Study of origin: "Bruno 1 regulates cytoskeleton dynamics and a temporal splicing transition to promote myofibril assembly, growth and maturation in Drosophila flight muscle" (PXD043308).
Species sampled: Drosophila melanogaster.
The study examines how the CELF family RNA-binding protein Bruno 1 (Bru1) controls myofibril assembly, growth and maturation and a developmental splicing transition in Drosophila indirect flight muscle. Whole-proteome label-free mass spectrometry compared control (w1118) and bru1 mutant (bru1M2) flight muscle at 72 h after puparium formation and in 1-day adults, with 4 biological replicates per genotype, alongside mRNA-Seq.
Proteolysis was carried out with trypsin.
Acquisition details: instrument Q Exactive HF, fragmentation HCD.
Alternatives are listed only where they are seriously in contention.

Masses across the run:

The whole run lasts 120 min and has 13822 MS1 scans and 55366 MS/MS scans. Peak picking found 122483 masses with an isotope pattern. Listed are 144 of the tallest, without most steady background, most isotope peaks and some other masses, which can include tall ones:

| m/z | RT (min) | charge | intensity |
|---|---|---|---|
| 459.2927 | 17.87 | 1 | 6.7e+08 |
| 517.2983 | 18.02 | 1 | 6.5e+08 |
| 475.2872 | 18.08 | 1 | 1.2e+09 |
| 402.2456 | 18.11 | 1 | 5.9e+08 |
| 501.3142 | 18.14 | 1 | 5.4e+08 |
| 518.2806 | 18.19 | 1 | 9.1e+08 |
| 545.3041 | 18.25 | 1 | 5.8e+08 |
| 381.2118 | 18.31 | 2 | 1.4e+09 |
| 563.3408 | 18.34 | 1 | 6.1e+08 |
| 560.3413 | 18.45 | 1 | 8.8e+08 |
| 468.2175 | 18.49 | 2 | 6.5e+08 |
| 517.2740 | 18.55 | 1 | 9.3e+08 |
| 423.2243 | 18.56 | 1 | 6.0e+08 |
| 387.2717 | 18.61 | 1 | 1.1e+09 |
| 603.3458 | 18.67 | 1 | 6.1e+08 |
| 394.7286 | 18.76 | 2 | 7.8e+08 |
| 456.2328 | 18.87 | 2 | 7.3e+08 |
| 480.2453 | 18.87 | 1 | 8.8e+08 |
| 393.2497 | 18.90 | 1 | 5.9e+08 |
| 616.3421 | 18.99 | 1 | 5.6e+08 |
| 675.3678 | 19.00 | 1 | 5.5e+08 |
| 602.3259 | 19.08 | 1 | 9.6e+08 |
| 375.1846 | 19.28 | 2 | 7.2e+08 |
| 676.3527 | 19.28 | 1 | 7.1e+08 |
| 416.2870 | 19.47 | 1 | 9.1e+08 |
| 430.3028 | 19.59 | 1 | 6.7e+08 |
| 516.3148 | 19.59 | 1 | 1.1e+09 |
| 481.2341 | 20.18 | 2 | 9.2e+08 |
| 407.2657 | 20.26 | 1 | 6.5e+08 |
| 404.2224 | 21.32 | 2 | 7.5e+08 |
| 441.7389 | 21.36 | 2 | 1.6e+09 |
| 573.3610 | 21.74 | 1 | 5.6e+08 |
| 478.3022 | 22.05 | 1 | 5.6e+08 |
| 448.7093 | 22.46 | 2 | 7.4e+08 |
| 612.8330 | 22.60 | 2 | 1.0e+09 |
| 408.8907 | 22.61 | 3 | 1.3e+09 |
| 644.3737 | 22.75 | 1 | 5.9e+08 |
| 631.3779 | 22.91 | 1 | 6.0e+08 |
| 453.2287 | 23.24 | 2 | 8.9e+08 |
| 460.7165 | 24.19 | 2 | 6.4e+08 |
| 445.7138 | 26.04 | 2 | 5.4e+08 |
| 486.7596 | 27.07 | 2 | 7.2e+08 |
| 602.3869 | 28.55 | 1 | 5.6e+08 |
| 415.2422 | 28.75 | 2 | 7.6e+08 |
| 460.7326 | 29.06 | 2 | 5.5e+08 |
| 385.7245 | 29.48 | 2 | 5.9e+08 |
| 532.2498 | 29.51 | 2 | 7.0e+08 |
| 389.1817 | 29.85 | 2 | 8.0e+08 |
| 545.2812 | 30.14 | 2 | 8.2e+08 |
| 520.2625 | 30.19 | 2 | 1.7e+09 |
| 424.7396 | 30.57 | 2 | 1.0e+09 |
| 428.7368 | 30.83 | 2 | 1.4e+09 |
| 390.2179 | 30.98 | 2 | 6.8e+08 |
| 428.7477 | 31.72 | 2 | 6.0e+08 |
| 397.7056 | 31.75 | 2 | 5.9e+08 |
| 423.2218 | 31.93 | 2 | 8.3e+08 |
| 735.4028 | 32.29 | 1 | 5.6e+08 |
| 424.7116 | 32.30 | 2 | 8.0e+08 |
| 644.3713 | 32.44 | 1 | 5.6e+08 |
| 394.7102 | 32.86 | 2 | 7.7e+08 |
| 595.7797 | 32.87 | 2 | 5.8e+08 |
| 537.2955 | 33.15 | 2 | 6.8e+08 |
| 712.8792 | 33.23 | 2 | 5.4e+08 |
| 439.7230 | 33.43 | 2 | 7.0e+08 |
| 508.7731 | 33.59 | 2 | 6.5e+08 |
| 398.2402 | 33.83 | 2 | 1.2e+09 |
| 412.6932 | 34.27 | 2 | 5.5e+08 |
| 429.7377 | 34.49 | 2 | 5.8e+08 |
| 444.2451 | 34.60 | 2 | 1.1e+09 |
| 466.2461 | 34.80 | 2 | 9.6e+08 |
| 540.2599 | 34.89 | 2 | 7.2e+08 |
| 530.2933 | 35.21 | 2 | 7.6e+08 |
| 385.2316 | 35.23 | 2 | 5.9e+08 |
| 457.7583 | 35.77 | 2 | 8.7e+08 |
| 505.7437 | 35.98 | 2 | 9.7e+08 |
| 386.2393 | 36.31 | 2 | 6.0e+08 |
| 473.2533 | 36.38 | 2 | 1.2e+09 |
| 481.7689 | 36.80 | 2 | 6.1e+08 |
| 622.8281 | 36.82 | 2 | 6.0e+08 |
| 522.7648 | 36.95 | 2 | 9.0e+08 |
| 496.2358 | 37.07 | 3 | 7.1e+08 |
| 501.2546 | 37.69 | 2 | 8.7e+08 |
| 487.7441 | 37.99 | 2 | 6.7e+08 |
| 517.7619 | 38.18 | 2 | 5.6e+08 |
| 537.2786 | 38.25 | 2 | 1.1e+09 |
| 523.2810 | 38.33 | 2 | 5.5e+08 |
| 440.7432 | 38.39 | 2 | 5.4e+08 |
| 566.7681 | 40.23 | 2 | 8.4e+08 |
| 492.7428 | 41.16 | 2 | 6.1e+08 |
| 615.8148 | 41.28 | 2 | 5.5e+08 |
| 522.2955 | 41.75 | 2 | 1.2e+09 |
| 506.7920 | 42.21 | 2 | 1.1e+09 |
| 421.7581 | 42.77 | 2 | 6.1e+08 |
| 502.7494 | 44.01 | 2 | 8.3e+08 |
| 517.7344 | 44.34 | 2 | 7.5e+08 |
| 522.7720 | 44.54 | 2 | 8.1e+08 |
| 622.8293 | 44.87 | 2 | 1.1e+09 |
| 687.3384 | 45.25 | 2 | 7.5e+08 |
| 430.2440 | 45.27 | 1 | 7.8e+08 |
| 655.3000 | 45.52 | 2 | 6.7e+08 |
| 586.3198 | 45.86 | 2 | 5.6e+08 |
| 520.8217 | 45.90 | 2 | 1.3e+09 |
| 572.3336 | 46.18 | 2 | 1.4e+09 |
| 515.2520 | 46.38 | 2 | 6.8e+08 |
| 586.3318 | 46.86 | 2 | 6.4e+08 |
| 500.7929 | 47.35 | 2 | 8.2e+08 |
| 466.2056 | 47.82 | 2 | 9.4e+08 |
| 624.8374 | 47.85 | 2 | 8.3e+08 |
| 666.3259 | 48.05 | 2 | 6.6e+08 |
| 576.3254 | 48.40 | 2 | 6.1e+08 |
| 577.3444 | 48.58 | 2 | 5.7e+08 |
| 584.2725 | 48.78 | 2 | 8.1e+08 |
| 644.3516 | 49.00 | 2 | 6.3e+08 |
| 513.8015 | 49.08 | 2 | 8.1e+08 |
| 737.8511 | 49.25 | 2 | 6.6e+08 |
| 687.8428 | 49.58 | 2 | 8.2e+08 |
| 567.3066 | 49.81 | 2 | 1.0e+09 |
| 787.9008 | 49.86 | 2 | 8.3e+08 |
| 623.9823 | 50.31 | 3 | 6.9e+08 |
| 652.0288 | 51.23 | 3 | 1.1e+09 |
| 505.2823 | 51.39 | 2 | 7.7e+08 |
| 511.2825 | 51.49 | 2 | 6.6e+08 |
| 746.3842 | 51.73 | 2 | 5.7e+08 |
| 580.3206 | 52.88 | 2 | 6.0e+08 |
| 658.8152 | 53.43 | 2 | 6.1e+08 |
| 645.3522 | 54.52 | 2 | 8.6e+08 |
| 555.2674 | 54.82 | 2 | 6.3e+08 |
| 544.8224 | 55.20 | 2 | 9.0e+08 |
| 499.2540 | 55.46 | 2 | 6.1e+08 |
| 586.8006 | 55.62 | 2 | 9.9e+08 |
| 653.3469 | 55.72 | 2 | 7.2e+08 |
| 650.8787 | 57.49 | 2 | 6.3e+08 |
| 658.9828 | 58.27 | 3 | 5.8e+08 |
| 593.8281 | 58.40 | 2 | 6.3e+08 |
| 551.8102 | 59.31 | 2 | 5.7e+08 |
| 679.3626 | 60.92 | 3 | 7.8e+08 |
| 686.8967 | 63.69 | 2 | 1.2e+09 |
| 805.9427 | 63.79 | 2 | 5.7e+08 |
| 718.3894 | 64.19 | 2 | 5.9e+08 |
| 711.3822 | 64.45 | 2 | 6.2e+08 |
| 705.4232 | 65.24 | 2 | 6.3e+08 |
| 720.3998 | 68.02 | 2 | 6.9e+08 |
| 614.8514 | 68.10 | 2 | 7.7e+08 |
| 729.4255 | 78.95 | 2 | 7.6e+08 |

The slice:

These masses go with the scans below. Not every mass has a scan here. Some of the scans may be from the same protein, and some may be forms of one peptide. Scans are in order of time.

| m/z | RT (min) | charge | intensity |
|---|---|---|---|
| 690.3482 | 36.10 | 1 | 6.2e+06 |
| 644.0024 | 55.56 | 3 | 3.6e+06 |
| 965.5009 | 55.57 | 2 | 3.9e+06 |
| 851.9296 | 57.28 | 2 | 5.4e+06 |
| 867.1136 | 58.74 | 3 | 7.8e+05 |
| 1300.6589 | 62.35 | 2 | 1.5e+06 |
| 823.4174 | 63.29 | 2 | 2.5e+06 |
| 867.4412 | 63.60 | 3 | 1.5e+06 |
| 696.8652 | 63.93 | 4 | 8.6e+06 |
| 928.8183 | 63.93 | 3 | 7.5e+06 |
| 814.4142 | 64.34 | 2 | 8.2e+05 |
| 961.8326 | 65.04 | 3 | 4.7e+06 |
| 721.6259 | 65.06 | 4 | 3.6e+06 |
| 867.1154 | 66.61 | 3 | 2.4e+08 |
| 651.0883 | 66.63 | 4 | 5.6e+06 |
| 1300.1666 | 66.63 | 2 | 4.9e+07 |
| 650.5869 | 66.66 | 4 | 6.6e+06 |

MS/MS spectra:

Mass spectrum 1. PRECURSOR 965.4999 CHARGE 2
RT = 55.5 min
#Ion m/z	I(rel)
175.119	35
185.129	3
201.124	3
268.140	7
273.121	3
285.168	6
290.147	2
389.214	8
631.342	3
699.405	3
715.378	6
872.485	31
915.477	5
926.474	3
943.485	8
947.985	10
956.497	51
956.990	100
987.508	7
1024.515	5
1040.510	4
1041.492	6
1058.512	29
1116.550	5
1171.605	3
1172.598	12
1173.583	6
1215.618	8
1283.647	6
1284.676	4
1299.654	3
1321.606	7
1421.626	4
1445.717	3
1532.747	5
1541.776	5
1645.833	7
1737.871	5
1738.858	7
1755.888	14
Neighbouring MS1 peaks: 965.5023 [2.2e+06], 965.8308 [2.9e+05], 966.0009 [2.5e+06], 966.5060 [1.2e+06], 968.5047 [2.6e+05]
Best candidate: QRLSTEVEDLQLEVDR [99%]
From: Myosin heavy chain, muscle (Mhc, P05661)
Assigned peaks:
| m/z | ion |
|---|---|
| 956.990 | prec-NH3++ |
| 956.497 | prec-H2O++ |
| 175.119 | y1 |
| 872.485 | y7 |
| 1058.512 | b9 |
| 1755.888 | b15 |
| 943.485 | b8 |
| 1215.618 | y10 |
| 389.214 | y3 |
| 1645.833 | y14 |
| 987.508 | y8 |
| 1738.858 | b15-NH3 |
| 268.140 | b2-NH3 |
| 1041.492 | b9-NH3 |
| 715.378 | b6 |
| 285.168 | b2 |
| 1116.550 | y9 |
| 1541.776 | b13 |
| 1737.871 | b15-H2O |
| 1532.747 | y13 |
| 1040.510 | b9-H2O |
| 1299.654 | b11 |
| 201.124 | int LS |
| 273.121 | y2-NH3 |
| 1171.605 | b10 |
| 631.342 | y5 |
| 1445.717 | y12 |
| 290.147 | y2 |

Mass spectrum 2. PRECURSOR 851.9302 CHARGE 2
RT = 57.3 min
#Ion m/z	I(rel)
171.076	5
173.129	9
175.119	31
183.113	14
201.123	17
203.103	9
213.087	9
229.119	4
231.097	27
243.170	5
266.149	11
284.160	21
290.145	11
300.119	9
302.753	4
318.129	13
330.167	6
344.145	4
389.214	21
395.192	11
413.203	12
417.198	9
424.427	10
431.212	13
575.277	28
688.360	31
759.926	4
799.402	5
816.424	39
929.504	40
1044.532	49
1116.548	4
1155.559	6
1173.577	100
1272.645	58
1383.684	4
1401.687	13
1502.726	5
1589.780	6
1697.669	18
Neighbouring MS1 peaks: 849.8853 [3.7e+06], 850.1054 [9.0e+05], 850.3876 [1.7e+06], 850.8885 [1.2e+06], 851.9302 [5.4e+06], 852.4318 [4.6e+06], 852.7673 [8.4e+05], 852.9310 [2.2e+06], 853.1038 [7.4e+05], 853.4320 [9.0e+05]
Compared with scan 1, the neutral mass is about 227.14 Da lighter. Recurring here: scan 1's y1, y2 and y3.
Best candidate: LSTEVEDLQLE[+57.0215]VDR [90%]
From: Myosin heavy chain, muscle (Mhc, P05661)
Assigned peaks:
| m/z | ion |
|---|---|
| 1173.577 | y9 |
| 1272.645 | y10 |
| 1044.532 | y8 |
| 929.504 | y7 |
| 816.424 | y6 |
| 688.360 | y5 |
| 175.119 | y1 |
| 575.277 | y4 |
| 231.097 | int TE |
| 284.160 | b3-H2O |
| 389.214 | y3 |
| 201.123 | b2 |
| 183.113 | b2-H2O |
| 318.129 | int STE |
| 1401.687 | y11 |
| 431.212 | b4 |
| 413.203 | b4-H2O |
| 290.145 | y2 |
| 417.198 | int STEV |
| 213.087 | int TE-H2O |
| 173.129 | a2 |
| 300.119 | int STE-H2O |
| 203.103 | int TE-CO |
| 330.167 | int TEV |
| 1155.559 | y9-H2O |
| 1589.780 | y13 |
| 1502.726 | y12 |
| 799.402 | y6-NH3 |
| 229.119 | int EV |
| 1383.684 | y11-H2O |
| 344.145 | int VED |

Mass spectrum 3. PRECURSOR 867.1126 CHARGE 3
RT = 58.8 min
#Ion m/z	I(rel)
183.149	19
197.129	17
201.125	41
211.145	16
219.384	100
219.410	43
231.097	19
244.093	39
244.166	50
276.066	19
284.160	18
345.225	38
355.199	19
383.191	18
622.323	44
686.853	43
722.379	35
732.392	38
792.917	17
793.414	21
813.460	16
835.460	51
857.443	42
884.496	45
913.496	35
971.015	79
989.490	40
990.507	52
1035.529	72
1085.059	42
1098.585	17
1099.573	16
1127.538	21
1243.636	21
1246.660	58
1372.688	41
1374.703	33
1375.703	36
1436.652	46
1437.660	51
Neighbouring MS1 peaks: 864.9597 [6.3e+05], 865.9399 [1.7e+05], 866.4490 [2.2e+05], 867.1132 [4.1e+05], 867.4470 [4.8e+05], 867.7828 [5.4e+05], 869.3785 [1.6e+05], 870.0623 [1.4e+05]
Best candidate: LSTEVEDLQLEVDRANAIANAAEK [90%]
From: Myosin heavy chain, muscle (Mhc, P05661)
Assigned peaks:
| m/z | ion |
|---|---|
| 971.015 | y18++ |
| 1035.529 | y19++ |
| 990.507 | b18-NH3++ |
| 622.323 | y12++ |
| 1085.059 | y20++ |
| 201.125 | b2 |
| 913.496 | y17++ |
| 1243.636 | y12 |
| 793.414 | y15++ M+1 |
| 284.160 | b3-H2O |
| 792.917 | y15++ |

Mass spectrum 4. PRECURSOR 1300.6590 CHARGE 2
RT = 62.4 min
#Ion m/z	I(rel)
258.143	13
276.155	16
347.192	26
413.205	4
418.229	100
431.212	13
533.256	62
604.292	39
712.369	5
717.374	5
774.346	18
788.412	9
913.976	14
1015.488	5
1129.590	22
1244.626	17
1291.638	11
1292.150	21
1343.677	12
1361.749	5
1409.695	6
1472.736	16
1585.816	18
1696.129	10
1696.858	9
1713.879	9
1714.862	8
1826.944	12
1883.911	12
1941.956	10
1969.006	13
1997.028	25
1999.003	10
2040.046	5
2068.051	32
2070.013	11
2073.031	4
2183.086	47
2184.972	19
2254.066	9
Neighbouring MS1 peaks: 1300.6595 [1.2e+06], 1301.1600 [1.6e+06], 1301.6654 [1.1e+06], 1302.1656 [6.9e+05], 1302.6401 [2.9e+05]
Against scan 2, this peptide measures about 897.46 Da heavier. The peaks in common include scan 2's b4. Moved by the same mass: scan 2's y4 to 1472.736 (y14 here), y5 to 1585.816 (y15 here), y6 to 1713.879 (y16 here), y7 to 1826.944 (y17 here), y8 to 1941.956 (y18 here).
Best candidate: LSTEVEDLQLEVDRANAIAN[+0.9840]AAEK [99%]
From: Myosin heavy chain, muscle (Mhc, P05661)
Assigned peaks:
| m/z | ion |
|---|---|
| 418.229 | y4 |
| 533.256 | y5 |
| 2183.086 | b20 |
| 604.292 | y6 |
| 2068.051 | b19 |
| 347.192 | y3 |
| 1997.028 | b18 |
| 1129.590 | y11 |
| 1292.150 | prec-NH3++ |
| 1585.816 | y15 |
| 774.346 | b7 |
| 1244.626 | y12 |
| 1472.736 | y14 |
| 276.155 | y2 |
| 913.976 | y17++ |
| 258.143 | y2-H2O |
| 431.212 | b4 |
| 1969.006 | a18 |
| 1883.911 | b17 |
| 1826.944 | y17 |
| 1343.677 | y13 |
| 1291.638 | prec-H2O++ |
| 1941.956 | y18 |
| 1696.858 | y16-NH3 |
| 788.412 | y8 |
| 1713.879 | y16 |
| 1015.488 | b9 |
| 717.374 | y7 |
| 2040.046 | a19 |
| 413.205 | b4-H2O |

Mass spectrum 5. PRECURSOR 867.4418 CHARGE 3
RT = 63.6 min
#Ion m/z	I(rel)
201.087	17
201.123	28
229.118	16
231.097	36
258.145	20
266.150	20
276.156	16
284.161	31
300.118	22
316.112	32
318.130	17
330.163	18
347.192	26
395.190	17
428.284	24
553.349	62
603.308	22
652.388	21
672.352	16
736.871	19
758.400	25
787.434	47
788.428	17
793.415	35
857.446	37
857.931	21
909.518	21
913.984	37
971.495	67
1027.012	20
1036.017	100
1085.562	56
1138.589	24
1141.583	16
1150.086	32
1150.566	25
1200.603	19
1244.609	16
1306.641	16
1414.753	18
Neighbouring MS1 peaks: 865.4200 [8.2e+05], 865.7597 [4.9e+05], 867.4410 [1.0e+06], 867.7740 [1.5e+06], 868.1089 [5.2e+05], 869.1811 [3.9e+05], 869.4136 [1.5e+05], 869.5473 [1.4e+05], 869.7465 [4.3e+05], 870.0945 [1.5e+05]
The same neutral mass as scan 4, in a different charge state. A modification may sit on another residue here, which would move the fragments between the two sites. Shared peaks include that scan's y2, y3, y12 and y17++.
Best candidate: LSTEVEDLQLEVDRAN[+0.9840]AIANAAEK [95%]
From: Myosin heavy chain, muscle (Mhc, P05661)
Assigned peaks:
| m/z | ion |
|---|---|
| 1036.017 | y19++ |
| 971.495 | y18++ |
| 1085.562 | y20++ |
| 787.434 | y8 |
| 857.446 | y16++ |
| 913.984 | y17++ |
| 231.097 | int TE |
| 793.415 | y15++ |
| 1150.086 | y21++ |
| 284.161 | b3-H2O |
| 201.123 | b2 |
| 347.192 | y3 |
| 603.308 | y6 |
| 300.118 | int STE-H2O |
| 1027.012 | y19-H2O++ |
| 258.145 | y2-H2O |
| 1200.603 | y22++ |
| 736.871 | y14++ |
| 330.163 | y3-NH3 |
| 318.130 | int STE |
| 201.087 | int AE |
| 1244.609 | y12 |
| 229.118 | int EV |
| 672.352 | y13++ |
| 276.156 | y2 |
| 1141.583 | y21-NH3++ |

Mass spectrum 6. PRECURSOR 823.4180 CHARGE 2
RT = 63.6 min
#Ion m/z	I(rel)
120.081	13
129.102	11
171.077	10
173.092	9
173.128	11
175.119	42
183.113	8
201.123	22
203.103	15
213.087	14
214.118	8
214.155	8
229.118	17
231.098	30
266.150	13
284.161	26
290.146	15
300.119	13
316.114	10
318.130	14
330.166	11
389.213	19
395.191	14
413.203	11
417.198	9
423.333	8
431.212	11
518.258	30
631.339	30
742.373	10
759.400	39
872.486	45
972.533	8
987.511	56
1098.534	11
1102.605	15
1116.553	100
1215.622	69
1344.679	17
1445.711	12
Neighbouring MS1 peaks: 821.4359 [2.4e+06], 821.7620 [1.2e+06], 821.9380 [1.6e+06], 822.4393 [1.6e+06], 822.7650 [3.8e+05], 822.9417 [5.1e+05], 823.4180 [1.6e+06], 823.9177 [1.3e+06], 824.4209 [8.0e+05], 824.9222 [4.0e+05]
Compared with scan 2, the neutral mass is about 57.02 Da lighter. Recurring here: scan 2's b2, b4, y1, y2 and y3. Shifted by that mass: scan 2's y4 to 518.258, y5 to 631.339, y6 to 759.400, y7 to 872.486, y8 to 987.511.
Best candidate: LSTEVEDLQLEVDR [99%]
From: Myosin heavy chain, muscle (Mhc, P05661)
Assigned peaks:
| m/z | ion |
|---|---|
| 1116.553 | y9 |
| 1215.622 | y10 |
| 987.511 | y8 |
| 872.486 | y7 |
| 175.119 | y1 |
| 759.400 | y6 |
| 518.258 | y4 |
| 631.339 | y5 |
| 231.098 | int TE |
| 284.161 | b3-H2O |
| 201.123 | b2 |
| 389.213 | y3 |
| 229.118 | int EV |
| 203.103 | int TE-CO |
| 290.146 | y2 |
| 213.087 | int TE-H2O |
| 318.130 | int STE |
| 300.119 | int STE-H2O |
| 1445.711 | y12 |
| 413.203 | b4-H2O |
| 431.212 | b4 |
| 1098.534 | y9-H2O |
| 330.166 | int TEV |
| 173.128 | a2 |
| 742.373 | y6-NH3 |
| 417.198 | int STEV |
| 183.113 | b2-H2O |

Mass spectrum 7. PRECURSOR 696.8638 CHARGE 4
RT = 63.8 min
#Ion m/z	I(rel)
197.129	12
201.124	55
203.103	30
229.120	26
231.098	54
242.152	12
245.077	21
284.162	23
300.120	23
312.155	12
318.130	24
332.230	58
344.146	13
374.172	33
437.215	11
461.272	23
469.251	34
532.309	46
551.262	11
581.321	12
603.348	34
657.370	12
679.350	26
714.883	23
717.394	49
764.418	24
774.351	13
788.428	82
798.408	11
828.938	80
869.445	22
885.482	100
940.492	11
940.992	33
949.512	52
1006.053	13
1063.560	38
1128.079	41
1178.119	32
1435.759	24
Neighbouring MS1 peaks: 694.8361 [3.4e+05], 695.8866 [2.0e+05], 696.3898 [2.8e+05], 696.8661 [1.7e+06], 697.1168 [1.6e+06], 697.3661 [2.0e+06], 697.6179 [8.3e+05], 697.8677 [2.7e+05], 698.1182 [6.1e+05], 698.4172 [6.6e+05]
Compared with scan 3, the neutral mass is about 185.11 Da heavier. Recurring here: scan 3's b2. Moved by the same mass, divided by the ion's charge: that scan's y12++ to 714.883 (y13++ here), y15++ to 885.482 (y16++ here), y17++ to 1006.053 (y18++ here), y18++ to 1063.560 (y19++ here), y19++ to 1128.079 (y20++ here).
Best candidate: LSTEVEDLQLEVDRANAIANAAEK[+57.0215]K [65%] or LSTEVEDLQLEVDRANAIANAAEKK[+57.0215] [5%]
From: Myosin heavy chain, muscle (Mhc, P05661), if the peptide is right
Assigned peaks, taking the likeliest candidate:
| m/z | ion |
|---|---|
| 885.482 | y16++ |
| 788.428 | y7 |
| 828.938 | y15++ |
| 332.230 | y2 |
| 201.124 | b2 |
| 231.098 | int TE |
| 949.512 | y17++ |
| 717.394 | y6 |
| 532.309 | y4 |
| 1128.079 | y20++ |
| 1063.560 | y19++ |
| 603.348 | y5 |
| 940.992 | y17-NH3++ |
| 203.103 | int TE-CO |
| 229.120 | int EV |
| 318.130 | int STE |
| 764.418 | y14++ |
| 284.162 | b3-H2O |
| 714.883 | y13++ |
| 461.272 | y3 |
| 300.120 | int STE-H2O |
| 245.077 | int ED |
| 344.146 | int VED |
| 774.351 | b7 |
| 1006.053 | y18++ |
| 242.152 | int LQ |
| 657.370 | y12++ |

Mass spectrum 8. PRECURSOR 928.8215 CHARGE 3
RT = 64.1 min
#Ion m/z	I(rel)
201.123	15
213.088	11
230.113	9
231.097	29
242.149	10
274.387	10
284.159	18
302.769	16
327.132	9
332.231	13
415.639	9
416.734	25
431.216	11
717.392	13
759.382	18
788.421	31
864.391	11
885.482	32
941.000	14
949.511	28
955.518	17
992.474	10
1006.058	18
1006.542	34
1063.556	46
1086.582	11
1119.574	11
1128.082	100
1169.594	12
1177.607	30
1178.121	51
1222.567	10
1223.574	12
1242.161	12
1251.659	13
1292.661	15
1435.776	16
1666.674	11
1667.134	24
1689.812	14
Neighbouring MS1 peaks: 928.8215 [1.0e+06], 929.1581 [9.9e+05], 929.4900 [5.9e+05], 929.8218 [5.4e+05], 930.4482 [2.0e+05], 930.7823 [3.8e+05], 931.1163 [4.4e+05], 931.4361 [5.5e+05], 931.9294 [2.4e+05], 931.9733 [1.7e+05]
Relative to scan 3, the neutral mass is about 185.13 Da heavier. The peaks in common include scan 3's b2. Shifted by that mass, divided by the ion's charge: that scan's y15++ to 885.482 (y16++ here), y17++ to 1006.058 (y18++ here), y18++ to 1063.556 (y19++ here), y19++ to 1128.082 (y20++ here), y20++ to 1177.607 (y21++ here).
Best candidate: LSTEVEDLQLEVDRANAIANAAEK[+57.0215]K [70%]
From: Myosin heavy chain, muscle (Mhc, P05661), if the peptide is right
Assigned peaks:
| m/z | ion |
|---|---|
| 1128.082 | y20++ |
| 1063.556 | y19++ |
| 885.482 | y16++ |
| 788.421 | y7 |
| 1177.607 | y21++ |
| 231.097 | int TE |
| 949.511 | y17++ |
| 1006.058 | y18++ |
| 284.159 | b3-H2O |
| 955.518 | y9-NH3 |
| 1292.661 | y23++ |
| 201.123 | b2 |
| 941.000 | y17-NH3++ |
| 717.392 | y6 |
| 332.231 | y2 |
| 1242.161 | y22++ |
| 431.216 | b4 |
| 1086.582 | y10 |
| 213.088 | int TE-H2O |
| 1119.574 | y20-NH3++ |
| 242.149 | int LQ |

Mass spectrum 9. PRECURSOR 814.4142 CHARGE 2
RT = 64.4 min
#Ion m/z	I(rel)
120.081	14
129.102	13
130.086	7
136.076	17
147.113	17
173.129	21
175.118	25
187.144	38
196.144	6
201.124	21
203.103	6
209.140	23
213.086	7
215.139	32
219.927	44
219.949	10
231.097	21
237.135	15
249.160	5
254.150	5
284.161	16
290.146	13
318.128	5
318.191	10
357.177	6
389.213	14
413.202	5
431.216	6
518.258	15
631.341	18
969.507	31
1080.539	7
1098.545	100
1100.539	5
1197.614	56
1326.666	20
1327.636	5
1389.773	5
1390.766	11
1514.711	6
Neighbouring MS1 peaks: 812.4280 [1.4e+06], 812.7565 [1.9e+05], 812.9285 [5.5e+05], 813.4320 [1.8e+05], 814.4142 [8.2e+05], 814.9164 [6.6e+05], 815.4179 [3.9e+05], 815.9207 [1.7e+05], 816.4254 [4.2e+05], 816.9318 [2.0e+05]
Relative to scan 6, the neutral mass is about 18.01 Da lighter. The peaks in common include scan 6's b2, b4, y1, y2, y3, y4 and y5. Moved by the same mass: scan 6's y8 to 969.507, y9 to 1098.545, y10 to 1197.614.
Best candidate: LSTEVED[-18.0106]LQLEVDR [85%]
From: Myosin heavy chain, muscle (Mhc, P05661)
Assigned peaks:
| m/z | ion |
|---|---|
| 1098.545 | y9 |
| 1197.614 | y10 |
| 969.507 | y8 |
| 175.118 | y1 |
| 231.097 | int TE |
| 173.129 | a2 |
| 201.124 | b2 |
| 1326.666 | y11 |
| 631.341 | y5 |
| 284.161 | b3-H2O |
| 518.258 | y4 |
| 389.213 | y3 |
| 290.146 | y2 |
| 1080.539 | y9-H2O |
| 213.086 | int TE-H2O |
| 1514.711 | y13 |
| 203.103 | int TE-CO |
| 431.216 | b4 |
| 318.128 | int STE |
| 413.202 | b4-H2O |

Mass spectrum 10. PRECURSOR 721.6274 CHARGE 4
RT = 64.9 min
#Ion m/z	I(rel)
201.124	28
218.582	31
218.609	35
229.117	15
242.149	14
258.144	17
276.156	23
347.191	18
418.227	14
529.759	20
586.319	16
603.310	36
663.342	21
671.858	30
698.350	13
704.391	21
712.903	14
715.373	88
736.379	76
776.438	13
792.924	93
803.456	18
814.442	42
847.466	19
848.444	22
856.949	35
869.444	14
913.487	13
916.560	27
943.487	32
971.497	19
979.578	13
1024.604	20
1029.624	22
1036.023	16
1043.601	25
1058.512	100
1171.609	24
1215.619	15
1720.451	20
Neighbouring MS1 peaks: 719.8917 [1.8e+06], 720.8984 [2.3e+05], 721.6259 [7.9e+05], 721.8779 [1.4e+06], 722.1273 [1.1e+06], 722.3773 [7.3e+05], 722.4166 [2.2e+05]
Compared with scan 1, the neutral mass is about 953.50 Da heavier. Shared peaks include that scan's b6, b8 and b9.
Best candidate: QRLSTEVEDLQLEVDRANAIANAAEK [99%]
From: Myosin heavy chain, muscle (Mhc, P05661)
Assigned peaks:
| m/z | ion |
|---|---|
| 1058.512 | b9 |
| 792.924 | y15++ |
| 715.373 | b6 |
| 736.379 | y14++ |
| 814.442 | b7 |
| 603.310 | y6 |
| 856.949 | y16++ |
| 943.487 | b8 |
| 671.858 | y13++ |
| 201.124 | int LS |
| 276.156 | y2 |
| 848.444 | y16-NH3++ |
| 663.342 | y13-NH3++ |
| 529.759 | b9++ |
| 347.191 | y3 |
| 258.144 | y2-H2O |
| 229.117 | int EV |
| 418.227 | y4 |
| 869.444 | b15-H2O++ |
| 242.149 | int LQ |
| 698.350 | b6-NH3 |
| 913.487 | y17++ |

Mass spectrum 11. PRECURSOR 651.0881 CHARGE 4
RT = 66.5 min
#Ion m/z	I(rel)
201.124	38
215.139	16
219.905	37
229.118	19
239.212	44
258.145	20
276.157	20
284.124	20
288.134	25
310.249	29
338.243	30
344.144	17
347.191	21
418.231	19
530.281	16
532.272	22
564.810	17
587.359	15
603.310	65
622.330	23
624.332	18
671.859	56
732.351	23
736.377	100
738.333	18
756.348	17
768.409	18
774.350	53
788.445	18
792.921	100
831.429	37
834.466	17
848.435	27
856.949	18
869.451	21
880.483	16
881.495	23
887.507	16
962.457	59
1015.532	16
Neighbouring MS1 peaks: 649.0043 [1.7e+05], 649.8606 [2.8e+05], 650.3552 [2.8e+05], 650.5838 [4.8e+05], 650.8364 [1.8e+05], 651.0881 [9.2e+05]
Best candidate: LSTEVEDLQLEVDRANAIANAAEK isolated at M+2 [99%]
From: Myosin heavy chain, muscle (Mhc, P05661)
Assigned peaks:
| m/z | ion |
|---|---|
| 736.377 | y14++ |
| 792.921 | y15++ |
| 603.310 | y6 |
| 671.859 | y13++ |
| 774.350 | b7 |
| 201.124 | b2 |
| 848.435 | y16-NH3++ |
| 622.330 | y12++ |
| 532.272 | y5 |
| 347.191 | y3 |
| 276.157 | y2 |
| 258.145 | y2-H2O |
| 418.231 | y4 |
| 229.118 | int EV |
| 856.949 | y16++ |
| 564.810 | y11++ |
| 756.348 | b7-H2O |
| 344.144 | int VED |
| 530.281 | b5 |

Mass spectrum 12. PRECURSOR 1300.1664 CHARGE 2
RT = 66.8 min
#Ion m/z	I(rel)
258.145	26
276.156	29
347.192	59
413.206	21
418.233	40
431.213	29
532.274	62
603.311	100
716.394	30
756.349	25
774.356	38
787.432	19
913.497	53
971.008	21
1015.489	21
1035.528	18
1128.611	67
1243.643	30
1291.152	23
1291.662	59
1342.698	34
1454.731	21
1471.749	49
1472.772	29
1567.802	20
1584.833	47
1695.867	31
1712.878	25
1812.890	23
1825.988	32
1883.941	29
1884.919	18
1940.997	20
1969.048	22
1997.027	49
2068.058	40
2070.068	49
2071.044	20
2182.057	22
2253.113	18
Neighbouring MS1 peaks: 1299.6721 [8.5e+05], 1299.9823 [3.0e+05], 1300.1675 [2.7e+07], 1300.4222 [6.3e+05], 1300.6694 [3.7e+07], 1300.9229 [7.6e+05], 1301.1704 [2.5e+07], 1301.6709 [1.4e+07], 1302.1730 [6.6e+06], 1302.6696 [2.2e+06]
Same neutral mass as scan 3, at another charge, but 8 min later. The peaks in common include that scan's y12, y17++, y18++ and y19++.
Best candidate: LSTEVEDLQLEVDRANAIANAAEK [99%]
From: Myosin heavy chain, muscle (Mhc, P05661)
Assigned peaks:
| m/z | ion |
|---|---|
| 603.311 | y6 |
| 1128.611 | y11 |
| 532.274 | y5 |
| 1291.662 | prec-NH3++ |
| 347.192 | y3 |
| 913.497 | y17++ |
| 2070.068 | y19 |
| 1471.749 | y14 |
| 1997.027 | b18 |
| 1584.833 | y15 |
| 2068.058 | b19 |
| 418.233 | y4 |
| 774.356 | b7 |
| 1342.698 | y13 |
| 1825.988 | y17 |
| 1695.867 | y16-NH3 |
| 716.394 | y7 |
| 1243.643 | y12 |
| 1883.941 | b17 |
| 276.156 | y2 |
| 431.213 | b4 |
| 258.145 | y2-H2O |
| 1712.878 | y16 |
| 756.349 | b7-H2O |
| 1291.152 | prec-H2O++ |
| 1812.890 | b16 |
| 1015.489 | b9 |
| 971.008 | y18++ |
| 413.206 | b4-H2O |
| 1454.731 | y14-NH3 |
| 1940.997 | y18 |
| 1567.802 | y15-NH3 |
| 787.432 | y8 |
| 2253.113 | b21 |
| 1035.528 | y19++ |

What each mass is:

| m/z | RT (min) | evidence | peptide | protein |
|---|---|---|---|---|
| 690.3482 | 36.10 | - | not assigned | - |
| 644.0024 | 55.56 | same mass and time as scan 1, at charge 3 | QRLSTEVEDLQLEVDR | Mhc |
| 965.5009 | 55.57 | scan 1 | QRLSTEVEDLQLEVDR | Mhc |
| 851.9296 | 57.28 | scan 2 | LSTEVEDLQLE[+57.0215]VDR | Mhc |
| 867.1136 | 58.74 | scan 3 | LSTEVEDLQLEVDRANAIANAAEK | Mhc |
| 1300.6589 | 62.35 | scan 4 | LSTEVEDLQLEVDRANAIAN[+0.9840]AAEK | Mhc |
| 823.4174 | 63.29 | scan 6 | LSTEVEDLQLEVDR | Mhc |
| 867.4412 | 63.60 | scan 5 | LSTEVEDLQLEVDRAN[+0.9840]AIANAAEK | Mhc |
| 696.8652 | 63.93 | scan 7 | LSTEVEDLQLEVDRANAIANAAEK[+57.0215]K (uncertain) | Mhc, if the peptide is right |
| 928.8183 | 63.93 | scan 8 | LSTEVEDLQLEVDRANAIANAAEK[+57.0215]K (uncertain) | Mhc, if the peptide is right |
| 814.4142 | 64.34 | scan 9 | LSTEVED[-18.0106]LQLEVDR | Mhc |
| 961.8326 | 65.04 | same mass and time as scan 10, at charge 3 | QRLSTEVEDLQLEVDRANAIANAAEK | Mhc |
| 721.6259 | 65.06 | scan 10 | QRLSTEVEDLQLEVDRANAIANAAEK | Mhc |
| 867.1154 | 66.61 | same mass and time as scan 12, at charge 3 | LSTEVEDLQLEVDRANAIANAAEK | Mhc |
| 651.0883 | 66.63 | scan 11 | LSTEVEDLQLEVDRANAIANAAEK isolated at M+2 | Mhc |
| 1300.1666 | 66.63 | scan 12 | LSTEVEDLQLEVDRANAIANAAEK | Mhc |
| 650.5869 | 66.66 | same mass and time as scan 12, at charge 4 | LSTEVEDLQLEVDRANAIANAAEK | Mhc |

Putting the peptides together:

- Scans 1, 2, 3, 4, 5, 6, 9, 10, 11 and 12: 4 peptides of Myosin heavy chain, muscle (Mhc, P05661). These scans cover residues 1418-1443 of its 1962 residues. Scans 7 and 8 may belong here too.